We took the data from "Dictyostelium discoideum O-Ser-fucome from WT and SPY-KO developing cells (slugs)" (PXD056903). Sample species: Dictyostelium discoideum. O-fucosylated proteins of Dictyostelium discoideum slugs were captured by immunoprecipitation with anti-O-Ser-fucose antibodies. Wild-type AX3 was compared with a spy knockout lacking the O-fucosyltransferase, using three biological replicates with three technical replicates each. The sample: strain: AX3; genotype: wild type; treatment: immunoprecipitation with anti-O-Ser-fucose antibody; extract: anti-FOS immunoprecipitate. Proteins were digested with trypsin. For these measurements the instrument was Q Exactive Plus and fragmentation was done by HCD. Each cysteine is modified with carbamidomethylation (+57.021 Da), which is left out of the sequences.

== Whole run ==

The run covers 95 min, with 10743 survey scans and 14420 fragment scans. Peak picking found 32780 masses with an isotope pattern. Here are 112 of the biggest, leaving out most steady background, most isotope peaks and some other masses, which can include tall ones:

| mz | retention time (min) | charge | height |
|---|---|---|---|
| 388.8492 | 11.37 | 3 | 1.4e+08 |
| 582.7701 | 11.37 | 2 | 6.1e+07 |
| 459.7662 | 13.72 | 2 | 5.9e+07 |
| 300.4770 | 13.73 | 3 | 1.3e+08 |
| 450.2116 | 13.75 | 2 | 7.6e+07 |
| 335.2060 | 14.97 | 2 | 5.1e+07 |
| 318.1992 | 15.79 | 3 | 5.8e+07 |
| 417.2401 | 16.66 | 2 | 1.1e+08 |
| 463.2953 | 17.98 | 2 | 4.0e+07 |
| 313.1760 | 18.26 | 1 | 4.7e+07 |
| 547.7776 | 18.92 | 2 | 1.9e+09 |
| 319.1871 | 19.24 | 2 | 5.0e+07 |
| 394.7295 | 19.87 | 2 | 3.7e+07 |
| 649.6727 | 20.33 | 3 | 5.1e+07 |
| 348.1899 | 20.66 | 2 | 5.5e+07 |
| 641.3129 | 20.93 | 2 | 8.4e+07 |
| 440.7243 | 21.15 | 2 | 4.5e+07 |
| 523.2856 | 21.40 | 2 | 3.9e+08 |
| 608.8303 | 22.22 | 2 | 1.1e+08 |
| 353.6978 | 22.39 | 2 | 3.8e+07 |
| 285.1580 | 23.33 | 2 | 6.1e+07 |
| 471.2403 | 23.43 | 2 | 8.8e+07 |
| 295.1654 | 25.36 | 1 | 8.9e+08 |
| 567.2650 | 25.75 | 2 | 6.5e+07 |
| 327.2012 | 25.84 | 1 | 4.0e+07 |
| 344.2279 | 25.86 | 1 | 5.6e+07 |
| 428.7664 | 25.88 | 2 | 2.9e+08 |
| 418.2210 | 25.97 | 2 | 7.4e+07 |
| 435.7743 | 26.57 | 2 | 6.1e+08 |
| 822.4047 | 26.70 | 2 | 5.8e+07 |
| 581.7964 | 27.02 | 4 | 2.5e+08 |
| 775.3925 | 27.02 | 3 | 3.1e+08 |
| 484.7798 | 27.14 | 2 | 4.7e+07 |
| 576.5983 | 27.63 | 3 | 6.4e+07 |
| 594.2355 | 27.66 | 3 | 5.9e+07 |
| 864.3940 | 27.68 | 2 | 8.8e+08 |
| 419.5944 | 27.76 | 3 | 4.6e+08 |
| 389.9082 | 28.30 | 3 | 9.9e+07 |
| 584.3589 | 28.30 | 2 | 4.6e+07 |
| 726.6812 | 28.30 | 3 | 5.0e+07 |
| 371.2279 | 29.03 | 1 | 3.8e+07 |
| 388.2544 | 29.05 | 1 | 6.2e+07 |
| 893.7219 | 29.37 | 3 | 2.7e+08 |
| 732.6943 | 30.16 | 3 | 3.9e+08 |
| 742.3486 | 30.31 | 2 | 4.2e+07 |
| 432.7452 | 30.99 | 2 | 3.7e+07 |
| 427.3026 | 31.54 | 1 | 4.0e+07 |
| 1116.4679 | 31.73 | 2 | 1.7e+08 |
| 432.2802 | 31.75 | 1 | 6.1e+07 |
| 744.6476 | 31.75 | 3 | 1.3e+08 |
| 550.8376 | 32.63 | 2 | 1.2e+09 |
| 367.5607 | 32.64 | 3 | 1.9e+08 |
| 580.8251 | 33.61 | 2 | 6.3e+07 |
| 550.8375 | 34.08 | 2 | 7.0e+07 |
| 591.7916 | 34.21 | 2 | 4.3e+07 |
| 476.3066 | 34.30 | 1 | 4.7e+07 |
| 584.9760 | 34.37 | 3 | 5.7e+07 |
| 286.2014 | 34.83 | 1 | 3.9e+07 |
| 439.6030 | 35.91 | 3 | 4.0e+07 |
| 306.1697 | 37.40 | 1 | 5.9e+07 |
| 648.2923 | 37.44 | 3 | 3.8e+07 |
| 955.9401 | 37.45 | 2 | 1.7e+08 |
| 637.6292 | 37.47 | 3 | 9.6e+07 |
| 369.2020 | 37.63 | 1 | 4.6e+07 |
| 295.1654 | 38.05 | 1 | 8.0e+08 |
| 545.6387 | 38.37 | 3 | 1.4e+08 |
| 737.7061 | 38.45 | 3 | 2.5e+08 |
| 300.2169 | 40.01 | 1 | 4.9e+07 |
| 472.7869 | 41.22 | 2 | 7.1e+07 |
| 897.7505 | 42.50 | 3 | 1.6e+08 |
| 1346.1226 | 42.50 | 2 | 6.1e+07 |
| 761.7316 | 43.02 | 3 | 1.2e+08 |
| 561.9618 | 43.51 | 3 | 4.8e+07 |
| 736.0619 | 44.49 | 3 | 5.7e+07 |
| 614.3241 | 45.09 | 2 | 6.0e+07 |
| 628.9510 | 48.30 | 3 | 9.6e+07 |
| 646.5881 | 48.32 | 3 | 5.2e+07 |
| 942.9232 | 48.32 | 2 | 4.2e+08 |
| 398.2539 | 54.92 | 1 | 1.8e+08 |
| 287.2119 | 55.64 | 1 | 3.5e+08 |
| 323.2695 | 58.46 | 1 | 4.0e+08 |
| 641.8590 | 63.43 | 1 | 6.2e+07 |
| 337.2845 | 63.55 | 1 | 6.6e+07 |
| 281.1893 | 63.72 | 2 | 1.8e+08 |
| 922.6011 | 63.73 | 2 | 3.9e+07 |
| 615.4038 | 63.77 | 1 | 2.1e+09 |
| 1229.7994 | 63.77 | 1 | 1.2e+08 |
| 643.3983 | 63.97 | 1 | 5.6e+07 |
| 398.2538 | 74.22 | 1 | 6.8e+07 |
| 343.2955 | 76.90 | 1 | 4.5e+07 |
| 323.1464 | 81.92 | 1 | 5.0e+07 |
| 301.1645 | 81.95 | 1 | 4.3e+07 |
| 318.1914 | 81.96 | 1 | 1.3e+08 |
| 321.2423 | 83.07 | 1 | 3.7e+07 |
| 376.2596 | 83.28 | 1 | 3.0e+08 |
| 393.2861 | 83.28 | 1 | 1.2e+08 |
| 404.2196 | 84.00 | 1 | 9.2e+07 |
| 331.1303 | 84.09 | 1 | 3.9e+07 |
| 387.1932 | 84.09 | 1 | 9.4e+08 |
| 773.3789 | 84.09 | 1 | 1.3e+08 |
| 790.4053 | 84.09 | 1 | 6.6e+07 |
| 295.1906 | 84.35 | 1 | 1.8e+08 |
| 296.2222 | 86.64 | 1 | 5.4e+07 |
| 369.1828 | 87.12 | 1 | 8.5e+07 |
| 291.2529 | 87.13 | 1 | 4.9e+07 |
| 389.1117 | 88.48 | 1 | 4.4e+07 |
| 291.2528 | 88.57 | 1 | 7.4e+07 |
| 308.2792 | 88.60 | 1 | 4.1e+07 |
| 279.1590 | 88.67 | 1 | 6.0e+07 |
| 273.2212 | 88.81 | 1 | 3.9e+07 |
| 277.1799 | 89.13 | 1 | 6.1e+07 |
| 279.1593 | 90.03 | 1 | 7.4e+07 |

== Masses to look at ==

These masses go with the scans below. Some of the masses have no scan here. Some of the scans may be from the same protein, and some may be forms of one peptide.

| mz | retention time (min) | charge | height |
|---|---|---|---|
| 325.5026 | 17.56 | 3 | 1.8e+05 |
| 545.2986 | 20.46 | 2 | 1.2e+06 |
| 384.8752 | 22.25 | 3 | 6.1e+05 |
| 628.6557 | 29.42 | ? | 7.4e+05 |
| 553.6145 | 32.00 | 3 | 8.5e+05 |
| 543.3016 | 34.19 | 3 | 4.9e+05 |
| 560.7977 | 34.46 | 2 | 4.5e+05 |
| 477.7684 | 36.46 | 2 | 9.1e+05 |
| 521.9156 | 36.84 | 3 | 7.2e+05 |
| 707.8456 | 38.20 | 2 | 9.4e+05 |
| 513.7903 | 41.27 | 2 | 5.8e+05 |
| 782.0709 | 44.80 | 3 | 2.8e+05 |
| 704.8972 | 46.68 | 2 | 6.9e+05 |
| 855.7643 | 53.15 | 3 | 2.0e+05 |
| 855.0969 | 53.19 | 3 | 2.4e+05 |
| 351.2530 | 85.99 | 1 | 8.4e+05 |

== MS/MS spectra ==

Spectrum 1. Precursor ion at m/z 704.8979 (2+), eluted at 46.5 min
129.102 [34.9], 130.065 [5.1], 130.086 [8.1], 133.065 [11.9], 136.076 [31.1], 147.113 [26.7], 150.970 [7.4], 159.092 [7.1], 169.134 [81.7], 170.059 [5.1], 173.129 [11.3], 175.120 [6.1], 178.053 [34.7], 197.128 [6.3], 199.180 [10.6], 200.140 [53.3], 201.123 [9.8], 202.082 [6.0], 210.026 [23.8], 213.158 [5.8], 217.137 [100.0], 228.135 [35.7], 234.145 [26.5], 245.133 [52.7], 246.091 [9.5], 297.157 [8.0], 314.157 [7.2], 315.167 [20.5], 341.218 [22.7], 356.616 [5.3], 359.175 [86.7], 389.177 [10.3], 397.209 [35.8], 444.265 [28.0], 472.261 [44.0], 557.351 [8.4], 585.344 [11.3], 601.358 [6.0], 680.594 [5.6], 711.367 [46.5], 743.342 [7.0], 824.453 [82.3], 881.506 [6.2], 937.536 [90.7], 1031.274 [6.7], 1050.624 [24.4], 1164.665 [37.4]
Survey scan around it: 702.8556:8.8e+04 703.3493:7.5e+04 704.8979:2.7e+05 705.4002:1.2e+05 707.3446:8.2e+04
Ions assigned: 147.11 is y1; 234.15 is y2; 397.21 is y3; 711.37 is y6; 824.45 is y7; 937.54 is y8; 1050.62 is y9; 1164.67 is y10; 245.13 is b2; 359.18 is b3; 472.26 is b4; 585.34 is b5; 129.10 is y1-H2O; 130.09 is y1-NH3; 217.14 is a2; 444.27 is a4; 557.35 is a5; 173.13 is int. SL-CO; 200.14 is int. NI-CO; 201.12 is int. SL; 202.08 is int. NS; 228.14 is int. NI; 246.09 is int. MN; 297.16 is int. INS-H2O; 315.17 is int. INS; 341.22 is int. NII; 136.08 is imm(Y)
Peptide candidates: {"LMNIIINSLYSK": "high"}
From: Endoplasmin homolog (grp94, Q9NKX1)

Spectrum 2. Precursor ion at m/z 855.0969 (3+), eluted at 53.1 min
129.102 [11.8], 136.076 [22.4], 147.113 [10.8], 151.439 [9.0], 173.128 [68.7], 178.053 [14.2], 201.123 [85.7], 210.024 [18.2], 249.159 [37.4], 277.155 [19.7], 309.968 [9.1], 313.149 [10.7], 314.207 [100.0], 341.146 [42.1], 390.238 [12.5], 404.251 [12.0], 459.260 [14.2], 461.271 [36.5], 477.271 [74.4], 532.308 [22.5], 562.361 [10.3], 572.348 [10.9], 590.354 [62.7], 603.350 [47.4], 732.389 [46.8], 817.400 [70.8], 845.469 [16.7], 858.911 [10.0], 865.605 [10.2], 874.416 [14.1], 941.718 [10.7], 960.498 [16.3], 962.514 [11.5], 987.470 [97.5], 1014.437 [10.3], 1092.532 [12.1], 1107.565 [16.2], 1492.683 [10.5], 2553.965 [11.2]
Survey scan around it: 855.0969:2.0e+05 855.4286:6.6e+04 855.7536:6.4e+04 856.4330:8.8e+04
Ions assigned: 147.11 is y1; 404.25 is y4; 461.27 is y5; 532.31 is y6; 603.35 is y7; 732.39 is y8; 845.47 is y9; 960.50 is y10; 1107.57 is y11; 817.40 is y16^2; 874.42 is y17^2; 987.47 is y19^2; 201.12 is b2; 314.21 is b3; 477.27 is b4; 590.35 is b5; 129.10 is y1-H2O; 459.26 is b4-H2O; 572.35 is b5-H2O; 173.13 is a2; 562.36 is a5; 249.16 is int. LY-CO; 277.16 is int. LY; 341.15 is int. PEN; 390.24 is int. ILY; 136.08 is imm(Y)
Peptide candidates: {"SILYIPENPPSNMFDLEAAGSGLK": "high"}
From: Endoplasmin homolog (grp94, Q9NKX1)

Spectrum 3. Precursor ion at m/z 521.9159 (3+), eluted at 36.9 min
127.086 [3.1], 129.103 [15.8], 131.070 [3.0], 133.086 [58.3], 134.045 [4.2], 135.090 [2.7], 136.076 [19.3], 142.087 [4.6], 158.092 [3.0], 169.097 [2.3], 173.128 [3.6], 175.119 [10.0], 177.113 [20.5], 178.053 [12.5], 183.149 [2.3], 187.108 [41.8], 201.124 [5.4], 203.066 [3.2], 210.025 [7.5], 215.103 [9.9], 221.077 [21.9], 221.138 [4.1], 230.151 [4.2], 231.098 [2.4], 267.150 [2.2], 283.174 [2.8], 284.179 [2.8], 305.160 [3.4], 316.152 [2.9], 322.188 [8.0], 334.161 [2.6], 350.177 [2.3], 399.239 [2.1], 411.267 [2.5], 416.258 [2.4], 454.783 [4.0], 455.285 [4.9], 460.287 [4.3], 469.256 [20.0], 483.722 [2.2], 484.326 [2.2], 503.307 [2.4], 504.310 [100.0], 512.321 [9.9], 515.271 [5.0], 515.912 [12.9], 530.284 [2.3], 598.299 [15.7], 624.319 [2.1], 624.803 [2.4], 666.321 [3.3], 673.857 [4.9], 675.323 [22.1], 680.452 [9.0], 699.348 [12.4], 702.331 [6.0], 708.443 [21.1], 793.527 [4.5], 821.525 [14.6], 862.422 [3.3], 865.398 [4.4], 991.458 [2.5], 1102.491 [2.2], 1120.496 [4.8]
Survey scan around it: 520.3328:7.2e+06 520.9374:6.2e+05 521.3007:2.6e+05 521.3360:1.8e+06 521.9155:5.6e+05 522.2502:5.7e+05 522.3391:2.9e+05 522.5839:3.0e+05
Ions assigned: 175.12 is y1; 322.19 is y2; 469.26 is y3; 598.30 is y4; 699.35 is y5; 350.18 is y5^2; 991.46 is y7; 1120.50 is y8; 624.80 is y9^2; 675.32 is y10^2; 215.10 is b2; 316.15 is b3; 702.33 is b6; 865.40 is b7; 483.72 is b8^2; 158.09 is y1-NH3; 305.16 is y2-NH3; 1102.49 is y8-H2O; 666.32 is y10-H2O^2; 187.11 is a2; 515.91 is p-H2O^3; 136.08 is imm(Y)
Peptide candidates: {"DVTKEEYTEFFR": "high"}
From: Endoplasmin homolog (grp94, Q9NKX1)

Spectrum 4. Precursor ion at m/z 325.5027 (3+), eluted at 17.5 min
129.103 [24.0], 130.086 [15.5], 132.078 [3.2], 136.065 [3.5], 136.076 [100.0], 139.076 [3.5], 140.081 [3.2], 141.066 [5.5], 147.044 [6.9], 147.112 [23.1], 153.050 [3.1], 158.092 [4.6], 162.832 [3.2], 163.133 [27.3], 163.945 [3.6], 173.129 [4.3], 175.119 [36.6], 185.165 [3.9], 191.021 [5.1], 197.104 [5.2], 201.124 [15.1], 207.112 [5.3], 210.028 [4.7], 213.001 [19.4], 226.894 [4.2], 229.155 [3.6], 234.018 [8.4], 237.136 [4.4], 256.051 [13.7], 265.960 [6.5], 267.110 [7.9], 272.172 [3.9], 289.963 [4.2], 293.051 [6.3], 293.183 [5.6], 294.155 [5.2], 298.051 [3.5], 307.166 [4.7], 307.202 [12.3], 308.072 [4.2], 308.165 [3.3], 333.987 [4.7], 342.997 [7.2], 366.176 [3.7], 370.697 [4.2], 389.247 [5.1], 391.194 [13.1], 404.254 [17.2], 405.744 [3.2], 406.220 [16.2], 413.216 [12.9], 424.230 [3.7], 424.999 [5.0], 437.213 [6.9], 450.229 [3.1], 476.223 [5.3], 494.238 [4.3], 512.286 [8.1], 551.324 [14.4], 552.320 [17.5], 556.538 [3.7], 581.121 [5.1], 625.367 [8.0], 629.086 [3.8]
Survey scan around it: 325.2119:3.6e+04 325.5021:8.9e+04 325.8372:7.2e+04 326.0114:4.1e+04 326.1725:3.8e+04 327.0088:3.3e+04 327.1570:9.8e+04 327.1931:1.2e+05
Ions assigned: 147.11 is y1; 413.22 is y3; 207.11 is y3^2; 512.29 is y4; 625.37 is y5; 370.70 is y6^2; 406.22 is y7^2; 129.10 is y1-H2O; 130.09 is y1-NH3; 366.18 is int. VHE; 136.08 is imm(Y)
Peptide candidates: {"YADIVHEK": "fairly high"}
From: Methyltransferase type 11 domain-containing protein (DDB_G0267734, Q55GC0)

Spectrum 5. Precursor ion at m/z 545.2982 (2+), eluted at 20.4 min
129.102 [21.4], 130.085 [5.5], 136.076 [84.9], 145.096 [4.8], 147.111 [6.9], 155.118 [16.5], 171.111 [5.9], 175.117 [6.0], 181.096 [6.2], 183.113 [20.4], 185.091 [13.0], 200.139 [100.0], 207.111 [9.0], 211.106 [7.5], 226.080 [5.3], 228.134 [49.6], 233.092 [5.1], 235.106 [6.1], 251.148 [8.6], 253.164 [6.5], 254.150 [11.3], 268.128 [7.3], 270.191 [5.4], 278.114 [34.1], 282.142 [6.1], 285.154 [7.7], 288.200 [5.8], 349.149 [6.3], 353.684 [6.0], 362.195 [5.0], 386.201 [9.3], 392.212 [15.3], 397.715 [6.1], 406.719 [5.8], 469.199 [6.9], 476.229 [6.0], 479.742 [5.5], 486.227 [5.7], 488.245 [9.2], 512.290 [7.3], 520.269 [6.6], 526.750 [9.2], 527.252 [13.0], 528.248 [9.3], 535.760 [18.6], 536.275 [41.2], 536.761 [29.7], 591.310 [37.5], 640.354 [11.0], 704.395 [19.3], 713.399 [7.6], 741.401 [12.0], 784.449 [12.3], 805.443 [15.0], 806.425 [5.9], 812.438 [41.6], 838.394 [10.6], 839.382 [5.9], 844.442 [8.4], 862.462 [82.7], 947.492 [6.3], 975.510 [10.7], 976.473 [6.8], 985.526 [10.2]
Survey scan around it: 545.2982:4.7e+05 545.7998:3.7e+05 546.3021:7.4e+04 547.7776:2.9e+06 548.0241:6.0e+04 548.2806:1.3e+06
Ions assigned: 147.11 is y1; 392.21 is y4; 520.27 is y5; 591.31 is y6; 704.40 is y7; 805.44 is y8; 862.46 is y9; 228.13 is b2; 285.15 is b3; 386.20 is b4; 129.10 is y1-H2O; 130.09 is y1-NH3; 844.44 is y9-H2O; 211.11 is b2-NH3; 268.13 is b3-NH3; 200.14 is a2
Peptide candidates: {"NLGTIAQSGTK": "high"}
From: Endoplasmin homolog (grp94, Q9NKX1)

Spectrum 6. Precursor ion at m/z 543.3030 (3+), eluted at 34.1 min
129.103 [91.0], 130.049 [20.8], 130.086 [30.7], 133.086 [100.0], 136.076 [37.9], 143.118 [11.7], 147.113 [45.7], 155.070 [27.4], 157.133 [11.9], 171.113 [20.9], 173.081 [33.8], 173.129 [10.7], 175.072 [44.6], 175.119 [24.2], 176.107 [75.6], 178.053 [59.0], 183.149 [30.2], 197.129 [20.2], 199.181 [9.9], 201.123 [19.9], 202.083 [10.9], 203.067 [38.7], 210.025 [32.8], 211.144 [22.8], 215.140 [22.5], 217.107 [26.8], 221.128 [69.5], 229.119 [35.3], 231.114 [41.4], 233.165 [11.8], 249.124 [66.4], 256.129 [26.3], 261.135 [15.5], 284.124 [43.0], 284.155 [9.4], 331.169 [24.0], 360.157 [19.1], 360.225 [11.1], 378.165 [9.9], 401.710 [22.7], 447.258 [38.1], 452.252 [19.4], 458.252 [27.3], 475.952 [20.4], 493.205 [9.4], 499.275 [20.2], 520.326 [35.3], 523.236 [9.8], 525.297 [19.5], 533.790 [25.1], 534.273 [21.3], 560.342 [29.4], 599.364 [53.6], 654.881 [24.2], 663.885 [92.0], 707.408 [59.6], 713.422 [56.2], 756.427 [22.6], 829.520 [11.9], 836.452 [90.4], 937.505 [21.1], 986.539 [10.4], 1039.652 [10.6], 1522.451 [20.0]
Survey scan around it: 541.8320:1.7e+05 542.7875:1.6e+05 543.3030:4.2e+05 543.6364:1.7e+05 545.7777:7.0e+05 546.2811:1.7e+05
Ions assigned: 147.11 is y1; 829.52 is y7; 1039.65 is y9; 520.33 is y9^2; 599.36 is y11^2; 663.89 is y12^2; 713.42 is y13^2; 475.95 is y13^3; 203.07 is b2; 129.10 is y1-H2O; 130.09 is y1-NH3; 654.88 is y12-H2O^2; 284.12 is b3-H2O; 175.07 is a2; 256.13 is int. ASP
Peptide candidates: {"DSVEASPLIEQAIKK": "fairly high"}
From: Endoplasmin homolog (grp94, Q9NKX1)
Likely interfering peptide: FTEFLSNVK (2+), giving 249.12 is b2; 360.23 is y3; 378.17 is b3; 447.26 is y4; 560.34 is y5; 707.41 is y6; 836.45 is y7; 937.51 is y8

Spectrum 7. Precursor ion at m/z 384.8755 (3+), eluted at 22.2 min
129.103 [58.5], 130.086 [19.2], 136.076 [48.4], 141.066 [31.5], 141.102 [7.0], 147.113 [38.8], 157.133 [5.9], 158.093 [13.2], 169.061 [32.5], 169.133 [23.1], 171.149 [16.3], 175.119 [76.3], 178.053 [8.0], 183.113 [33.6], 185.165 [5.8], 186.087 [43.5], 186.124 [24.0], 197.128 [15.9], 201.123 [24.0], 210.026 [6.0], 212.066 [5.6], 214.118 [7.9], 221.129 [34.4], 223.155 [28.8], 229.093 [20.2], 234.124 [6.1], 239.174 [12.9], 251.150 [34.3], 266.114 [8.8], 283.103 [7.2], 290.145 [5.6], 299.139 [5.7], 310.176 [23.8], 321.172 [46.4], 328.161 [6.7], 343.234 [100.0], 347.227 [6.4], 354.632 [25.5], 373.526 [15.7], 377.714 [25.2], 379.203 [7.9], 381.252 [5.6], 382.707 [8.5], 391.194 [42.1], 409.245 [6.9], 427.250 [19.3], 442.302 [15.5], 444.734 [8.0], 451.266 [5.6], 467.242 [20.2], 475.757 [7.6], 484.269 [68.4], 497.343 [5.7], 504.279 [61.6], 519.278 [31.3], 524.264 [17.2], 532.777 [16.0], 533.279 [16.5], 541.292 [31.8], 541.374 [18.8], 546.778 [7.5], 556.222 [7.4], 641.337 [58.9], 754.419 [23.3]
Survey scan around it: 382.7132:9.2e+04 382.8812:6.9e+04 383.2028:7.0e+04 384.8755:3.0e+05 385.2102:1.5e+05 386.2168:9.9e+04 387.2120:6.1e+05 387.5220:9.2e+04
Ions assigned: 175.12 is y1; 290.15 is y2; 391.19 is y3; 504.28 is y4; 641.34 is y5; 321.17 is y5^2; 754.42 is y6; 377.71 is y6^2; 427.25 is y7^2; 484.27 is y8^2; 541.29 is y9^2; 186.09 is b2; 475.76 is y8-NH3^2; 532.78 is y9-NH3^2; 169.06 is b2-NH3; 283.10 is b3-NH3; 158.09 is a2; 379.20 is p-NH3^3; 328.16 is int. NNV; 533.28 is y9-NH3^2 13C
Peptide candidates: {"ANNVLHITDR": "high"}
From: Endoplasmin homolog (grp94, Q9NKX1)

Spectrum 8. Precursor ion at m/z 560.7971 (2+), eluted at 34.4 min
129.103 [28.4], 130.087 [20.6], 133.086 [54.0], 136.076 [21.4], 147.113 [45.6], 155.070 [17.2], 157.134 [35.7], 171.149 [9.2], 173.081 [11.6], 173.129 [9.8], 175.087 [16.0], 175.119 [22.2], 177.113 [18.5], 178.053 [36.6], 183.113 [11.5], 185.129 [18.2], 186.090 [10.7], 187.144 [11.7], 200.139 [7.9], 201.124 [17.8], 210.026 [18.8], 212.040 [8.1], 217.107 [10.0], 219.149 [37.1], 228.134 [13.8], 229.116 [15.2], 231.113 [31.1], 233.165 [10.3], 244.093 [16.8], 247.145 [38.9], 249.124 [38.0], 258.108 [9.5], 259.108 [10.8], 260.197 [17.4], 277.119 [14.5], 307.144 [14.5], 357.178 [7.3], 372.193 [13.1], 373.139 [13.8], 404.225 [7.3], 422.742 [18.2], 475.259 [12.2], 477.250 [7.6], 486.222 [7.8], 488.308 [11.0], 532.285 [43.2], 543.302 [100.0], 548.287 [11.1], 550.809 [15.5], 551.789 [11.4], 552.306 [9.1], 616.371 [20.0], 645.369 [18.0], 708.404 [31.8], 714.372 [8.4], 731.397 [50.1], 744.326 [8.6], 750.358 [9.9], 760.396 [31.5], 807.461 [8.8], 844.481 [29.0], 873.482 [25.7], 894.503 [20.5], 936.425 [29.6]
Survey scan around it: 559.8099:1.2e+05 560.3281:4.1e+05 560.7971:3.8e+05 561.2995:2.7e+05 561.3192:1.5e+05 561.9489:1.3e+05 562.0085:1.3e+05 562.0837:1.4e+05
Ions assigned: 147.11 is y1; 260.20 is y2; 488.31 is y4; 616.37 is y5; 731.40 is y6; 844.48 is y7; 422.74 is y7^2; 277.12 is b2; 129.10 is y1-H2O; 130.09 is y1-NH3; 714.37 is y6-NH3; 259.11 is b2-H2O; 372.19 is b3-H2O; 744.33 is b6-H2O; 249.12 is a2; 551.79 is p-H2O^2; 357.18 is int. LDQ; 486.22 is int. LDQE
Peptide candidates: {"EFLDQEVIK": "high"}
From: Endoplasmin homolog (grp94, Q9NKX1)

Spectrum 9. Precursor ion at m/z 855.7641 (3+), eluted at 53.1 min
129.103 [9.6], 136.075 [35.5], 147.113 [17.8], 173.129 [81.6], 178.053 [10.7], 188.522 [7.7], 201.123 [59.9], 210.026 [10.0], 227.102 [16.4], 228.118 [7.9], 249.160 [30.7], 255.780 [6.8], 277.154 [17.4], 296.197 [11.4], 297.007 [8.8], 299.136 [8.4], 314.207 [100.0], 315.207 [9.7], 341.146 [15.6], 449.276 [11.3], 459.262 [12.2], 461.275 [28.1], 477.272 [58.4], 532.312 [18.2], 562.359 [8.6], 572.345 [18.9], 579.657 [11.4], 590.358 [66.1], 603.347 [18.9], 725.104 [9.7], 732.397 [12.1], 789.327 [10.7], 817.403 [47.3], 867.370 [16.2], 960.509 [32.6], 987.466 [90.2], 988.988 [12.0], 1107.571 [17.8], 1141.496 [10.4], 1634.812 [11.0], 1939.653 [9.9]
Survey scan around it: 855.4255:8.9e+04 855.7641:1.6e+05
Ions assigned: 147.11 is y1; 461.28 is y5; 532.31 is y6; 603.35 is y7; 732.40 is y8; 960.51 is y10; 1107.57 is y11; 817.40 is y16^2; 987.47 is y19^2; 201.12 is b2; 314.21 is b3; 477.27 is b4; 590.36 is b5; 129.10 is y1-H2O; 296.20 is b3-H2O; 459.26 is b4-H2O; 572.35 is b5-H2O; 173.13 is a2; 449.28 is a4; 562.36 is a5; 227.10 is int. PE; 249.16 is int. LY-CO; 277.15 is int. LY; 299.14 is int. PSN; 341.15 is int. PEN; 136.08 is imm(Y)
Peptide candidates: {"SILYIPENPPSNMFDLEAAGSGLK as its M+2 isotope": "high"}
From: Endoplasmin homolog (grp94, Q9NKX1)

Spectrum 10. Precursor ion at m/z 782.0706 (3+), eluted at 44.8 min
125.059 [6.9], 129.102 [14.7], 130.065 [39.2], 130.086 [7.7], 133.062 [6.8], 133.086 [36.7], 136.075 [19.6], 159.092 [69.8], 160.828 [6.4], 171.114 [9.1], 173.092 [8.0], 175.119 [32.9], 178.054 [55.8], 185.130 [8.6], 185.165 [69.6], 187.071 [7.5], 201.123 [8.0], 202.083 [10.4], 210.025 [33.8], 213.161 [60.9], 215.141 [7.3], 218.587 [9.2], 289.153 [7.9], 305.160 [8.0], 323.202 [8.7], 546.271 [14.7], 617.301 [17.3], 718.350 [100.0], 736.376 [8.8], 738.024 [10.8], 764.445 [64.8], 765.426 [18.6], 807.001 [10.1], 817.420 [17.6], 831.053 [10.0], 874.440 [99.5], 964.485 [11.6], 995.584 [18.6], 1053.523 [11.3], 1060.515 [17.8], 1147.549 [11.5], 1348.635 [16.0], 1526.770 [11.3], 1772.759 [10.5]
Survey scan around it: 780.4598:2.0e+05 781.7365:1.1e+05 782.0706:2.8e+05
Ions assigned: 175.12 is y1; 546.27 is y4; 617.30 is y5; 718.35 is y6; 817.42 is y7; 874.44 is y8; 1060.52 is y9; 1147.55 is y10; 1348.64 is y12; 213.16 is b2; 995.58 is b10; 1526.77 is b15; 964.49 is y18-NH3^2; 765.43 is b8-H2O; 185.17 is a2; 173.09 is int. TA; 185.13 is int. LA; 187.07 is int. AD; 201.12 is int. SI; 202.08 is int. SN; 159.09 is imm(W)
Peptide candidates: {"VLADSPSILVSNSWGVTANQER as its M+1 isotope": "fairly high"}
From: Endoplasmin homolog (grp94, Q9NKX1)

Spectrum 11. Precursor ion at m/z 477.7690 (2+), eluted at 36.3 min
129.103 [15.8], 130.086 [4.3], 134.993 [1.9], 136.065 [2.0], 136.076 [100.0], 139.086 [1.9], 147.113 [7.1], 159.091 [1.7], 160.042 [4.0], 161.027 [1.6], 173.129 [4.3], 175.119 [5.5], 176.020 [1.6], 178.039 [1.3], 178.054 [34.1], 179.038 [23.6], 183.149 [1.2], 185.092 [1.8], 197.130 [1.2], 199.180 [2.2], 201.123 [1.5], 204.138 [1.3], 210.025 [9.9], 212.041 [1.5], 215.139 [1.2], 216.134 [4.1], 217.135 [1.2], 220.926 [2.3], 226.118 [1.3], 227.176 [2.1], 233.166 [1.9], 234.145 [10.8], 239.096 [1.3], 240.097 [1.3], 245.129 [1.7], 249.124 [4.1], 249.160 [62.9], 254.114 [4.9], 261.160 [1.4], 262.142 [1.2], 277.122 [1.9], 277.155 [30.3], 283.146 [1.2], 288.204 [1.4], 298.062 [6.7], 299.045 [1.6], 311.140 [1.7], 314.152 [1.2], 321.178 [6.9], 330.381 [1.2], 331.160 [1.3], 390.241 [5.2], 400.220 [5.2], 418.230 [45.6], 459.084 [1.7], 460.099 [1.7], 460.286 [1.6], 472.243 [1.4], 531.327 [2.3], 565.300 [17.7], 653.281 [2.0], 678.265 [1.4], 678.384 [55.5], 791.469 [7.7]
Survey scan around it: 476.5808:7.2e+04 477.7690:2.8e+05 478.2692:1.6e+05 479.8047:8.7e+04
Ions assigned: 147.11 is y1; 234.15 is y2; 321.18 is y3; 418.23 is y4; 565.30 is y5; 678.38 is y6; 791.47 is y7; 277.16 is b2; 390.24 is b3; 129.10 is y1-H2O; 130.09 is y1-NH3; 216.13 is y2-H2O; 400.22 is y4-H2O; 249.16 is a2; 185.09 is int. PS; 199.18 is int. LL-CO; 217.14 is int. FP-CO; 227.18 is int. LL; 233.17 is int. LF-CO; 245.13 is int. FP; 261.16 is int. LF; 136.08 is imm(Y)
Peptide candidates: {"YLLFPSSK": "high"}
From: Endoplasmin homolog (grp94, Q9NKX1)

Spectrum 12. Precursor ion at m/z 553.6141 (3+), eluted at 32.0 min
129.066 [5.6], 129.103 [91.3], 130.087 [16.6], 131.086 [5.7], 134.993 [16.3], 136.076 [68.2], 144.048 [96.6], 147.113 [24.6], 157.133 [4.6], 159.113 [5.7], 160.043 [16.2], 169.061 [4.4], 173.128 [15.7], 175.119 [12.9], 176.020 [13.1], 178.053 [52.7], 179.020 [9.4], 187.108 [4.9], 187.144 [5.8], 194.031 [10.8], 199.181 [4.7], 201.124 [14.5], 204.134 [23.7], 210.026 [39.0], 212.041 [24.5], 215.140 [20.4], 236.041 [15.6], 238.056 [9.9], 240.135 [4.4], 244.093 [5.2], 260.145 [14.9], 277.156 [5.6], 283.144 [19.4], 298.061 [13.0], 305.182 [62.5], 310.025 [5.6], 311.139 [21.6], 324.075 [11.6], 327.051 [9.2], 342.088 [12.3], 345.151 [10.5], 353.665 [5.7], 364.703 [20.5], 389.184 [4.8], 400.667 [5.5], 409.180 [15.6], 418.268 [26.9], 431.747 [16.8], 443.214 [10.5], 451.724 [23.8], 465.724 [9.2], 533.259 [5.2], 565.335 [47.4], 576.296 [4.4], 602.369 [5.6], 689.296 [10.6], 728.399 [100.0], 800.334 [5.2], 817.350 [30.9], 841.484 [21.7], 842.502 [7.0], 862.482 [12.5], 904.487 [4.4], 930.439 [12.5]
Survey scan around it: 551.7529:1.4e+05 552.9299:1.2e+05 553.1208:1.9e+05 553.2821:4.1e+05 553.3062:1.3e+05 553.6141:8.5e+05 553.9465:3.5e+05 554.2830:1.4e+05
Ions assigned: 147.11 is y1; 204.13 is y2; 305.18 is y3; 418.27 is y4; 565.34 is y5; 728.40 is y6; 364.70 is y6^2; 841.48 is y7; 260.15 is b2; 389.18 is b3; 689.30 is b6; 345.15 is b6^2; 817.35 is b7; 409.18 is b7^2; 930.44 is b8; 465.72 is b8^2; 129.10 is y1-H2O; 130.09 is y1-NH3; 187.11 is y2-NH3; 201.12 is y4-NH3^2; 800.33 is b7-NH3; 400.67 is b7-NH3^2; 187.14 is int. IT-CO; 215.14 is int. IT; 244.09 is int. QD; 277.16 is int. IY; 283.14 is int. YF-CO; 311.14 is int. YF; 136.08 is imm(Y)
Peptide candidates: {"MKEGQDQIYFITGK as its M+1 isotope": "high"}
From: Endoplasmin homolog (grp94, Q9NKX1)

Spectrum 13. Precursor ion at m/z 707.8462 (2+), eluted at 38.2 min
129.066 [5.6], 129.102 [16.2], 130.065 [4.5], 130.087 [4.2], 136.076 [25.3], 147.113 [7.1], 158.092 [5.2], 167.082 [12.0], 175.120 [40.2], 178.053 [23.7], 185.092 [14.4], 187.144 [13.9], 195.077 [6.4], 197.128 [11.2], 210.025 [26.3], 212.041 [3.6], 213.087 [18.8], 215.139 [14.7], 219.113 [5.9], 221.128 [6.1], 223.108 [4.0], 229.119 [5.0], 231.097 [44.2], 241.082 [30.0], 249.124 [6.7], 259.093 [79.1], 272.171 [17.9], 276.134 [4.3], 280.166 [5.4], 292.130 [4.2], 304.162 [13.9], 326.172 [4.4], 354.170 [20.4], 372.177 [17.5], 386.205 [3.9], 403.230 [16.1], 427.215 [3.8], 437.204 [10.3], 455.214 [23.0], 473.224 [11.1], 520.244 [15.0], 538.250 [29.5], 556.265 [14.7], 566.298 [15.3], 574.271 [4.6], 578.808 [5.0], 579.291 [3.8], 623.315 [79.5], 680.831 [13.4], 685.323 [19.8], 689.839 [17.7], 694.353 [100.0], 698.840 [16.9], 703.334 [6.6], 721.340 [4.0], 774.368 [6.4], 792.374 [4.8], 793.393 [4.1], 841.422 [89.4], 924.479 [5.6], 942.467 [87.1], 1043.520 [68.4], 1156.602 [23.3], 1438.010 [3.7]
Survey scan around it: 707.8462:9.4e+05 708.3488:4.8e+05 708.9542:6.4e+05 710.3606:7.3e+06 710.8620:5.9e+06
Ions assigned: 175.12 is y1; 304.16 is y2; 403.23 is y3; 566.30 is y4; 623.32 is y5; 694.35 is y6; 841.42 is y7; 942.47 is y8; 1043.52 is y9; 1156.60 is y10; 578.81 is y10^2; 259.09 is b2; 372.18 is b3; 473.22 is b4; 574.27 is b5; 721.34 is b6; 792.37 is b7; 158.09 is y1-NH3; 386.21 is y3-NH3; 241.08 is b2-H2O; 354.17 is b3-H2O; 455.21 is b4-H2O; 556.27 is b5-H2O; 703.33 is b6-H2O; 774.37 is b7-H2O; 231.10 is a2; 698.84 is p-H2O^2; 129.07 is int. AG; 187.14 is int. LT-CO; 197.13 is int. LT-H2O; 215.14 is int. LT; 219.11 is int. FA; 221.13 is int. TF-CO; 229.12 is int. VE; 249.12 is int. TF; 276.13 is int. FAG; 292.13 is int. AGY; 136.08 is imm(Y)
Peptide candidates: {"EELTTFAGYVER": "high"}
From: Endoplasmin homolog (grp94, Q9NKX1)

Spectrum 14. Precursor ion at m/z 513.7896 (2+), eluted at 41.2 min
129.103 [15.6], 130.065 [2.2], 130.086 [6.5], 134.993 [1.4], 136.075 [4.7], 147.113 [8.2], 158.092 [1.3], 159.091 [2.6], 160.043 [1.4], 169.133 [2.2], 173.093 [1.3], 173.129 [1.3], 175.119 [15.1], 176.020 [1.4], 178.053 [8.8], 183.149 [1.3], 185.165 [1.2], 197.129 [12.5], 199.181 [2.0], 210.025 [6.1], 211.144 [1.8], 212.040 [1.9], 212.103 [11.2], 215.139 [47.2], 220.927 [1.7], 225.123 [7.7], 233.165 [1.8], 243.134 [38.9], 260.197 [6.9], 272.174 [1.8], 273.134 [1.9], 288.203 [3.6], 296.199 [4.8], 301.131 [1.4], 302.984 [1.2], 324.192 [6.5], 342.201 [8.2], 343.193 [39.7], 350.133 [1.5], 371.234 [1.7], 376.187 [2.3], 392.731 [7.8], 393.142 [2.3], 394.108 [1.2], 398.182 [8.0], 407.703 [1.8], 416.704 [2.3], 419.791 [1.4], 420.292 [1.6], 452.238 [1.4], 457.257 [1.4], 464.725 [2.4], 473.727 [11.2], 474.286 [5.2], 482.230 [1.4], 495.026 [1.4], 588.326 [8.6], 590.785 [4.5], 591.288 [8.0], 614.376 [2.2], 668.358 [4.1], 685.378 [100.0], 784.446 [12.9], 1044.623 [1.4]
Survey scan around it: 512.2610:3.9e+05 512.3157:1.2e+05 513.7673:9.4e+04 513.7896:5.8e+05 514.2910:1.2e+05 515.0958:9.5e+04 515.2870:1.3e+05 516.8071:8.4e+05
Ions assigned: 175.12 is y1; 288.20 is y2; 474.29 is y3; 588.33 is y4; 685.38 is y5; 343.19 is y5^2; 784.45 is y6; 392.73 is y6^2; 243.13 is b2; 342.20 is b3; 158.09 is y1-NH3; 457.26 is y3-NH3; 668.36 is y5-NH3; 225.12 is b2-H2O; 324.19 is b3-H2O; 215.14 is a2; 169.13 is int. VP-CO; 197.13 is int. VP; 212.10 is int. PN; 273.13 is int. NW-CO; 301.13 is int. NW; 398.18 is int. PNW; 159.09 is imm(W)
Peptide candidates: {"ELVPNWLR": "high"}
From: Endoplasmin homolog (grp94, Q9NKX1)

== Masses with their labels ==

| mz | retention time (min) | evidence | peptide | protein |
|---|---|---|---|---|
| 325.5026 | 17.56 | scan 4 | YADIVHEK | Methyltransferase type 11 domain-containing protein (Q55GC0) |
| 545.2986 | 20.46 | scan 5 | NLGTIAQSGTK | grp94 |
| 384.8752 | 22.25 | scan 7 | ANNVLHITDR | grp94 |
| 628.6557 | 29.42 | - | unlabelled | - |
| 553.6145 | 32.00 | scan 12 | MKEGQDQIYFITGK as its M+1 isotope | grp94 |
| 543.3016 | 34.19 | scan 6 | DSVEASPLIEQAIKK | grp94 |
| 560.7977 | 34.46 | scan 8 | EFLDQEVIK | grp94 |
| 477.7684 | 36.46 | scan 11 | YLLFPSSK | grp94 |
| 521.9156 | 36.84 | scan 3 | DVTKEEYTEFFR | grp94 |
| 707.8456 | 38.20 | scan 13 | EELTTFAGYVER | grp94 |
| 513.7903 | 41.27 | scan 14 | ELVPNWLR | grp94 |
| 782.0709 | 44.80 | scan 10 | VLADSPSILVSNSWGVTANQER as its M+1 isotope | grp94 |
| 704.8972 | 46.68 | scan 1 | LMNIIINSLYSK | grp94 |
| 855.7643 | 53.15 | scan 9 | SILYIPENPPSNMFDLEAAGSGLK as its M+2 isotope | grp94 |
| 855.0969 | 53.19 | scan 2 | SILYIPENPPSNMFDLEAAGSGLK | grp94 |
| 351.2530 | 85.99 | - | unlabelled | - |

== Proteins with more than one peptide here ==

- Scans 1, 2, 3, 5, 6, 7, 8, 9, 10, 11, 12, 13 and 14: 12 peptides of Endoplasmin homolog (grp94, Q9NKX1). These scans cover residues 61-72, 119-128, 140-150, 232-240, 329-340, 365-388, 402-409, 491-524, 527-541 and 619-640 of its 768 residues.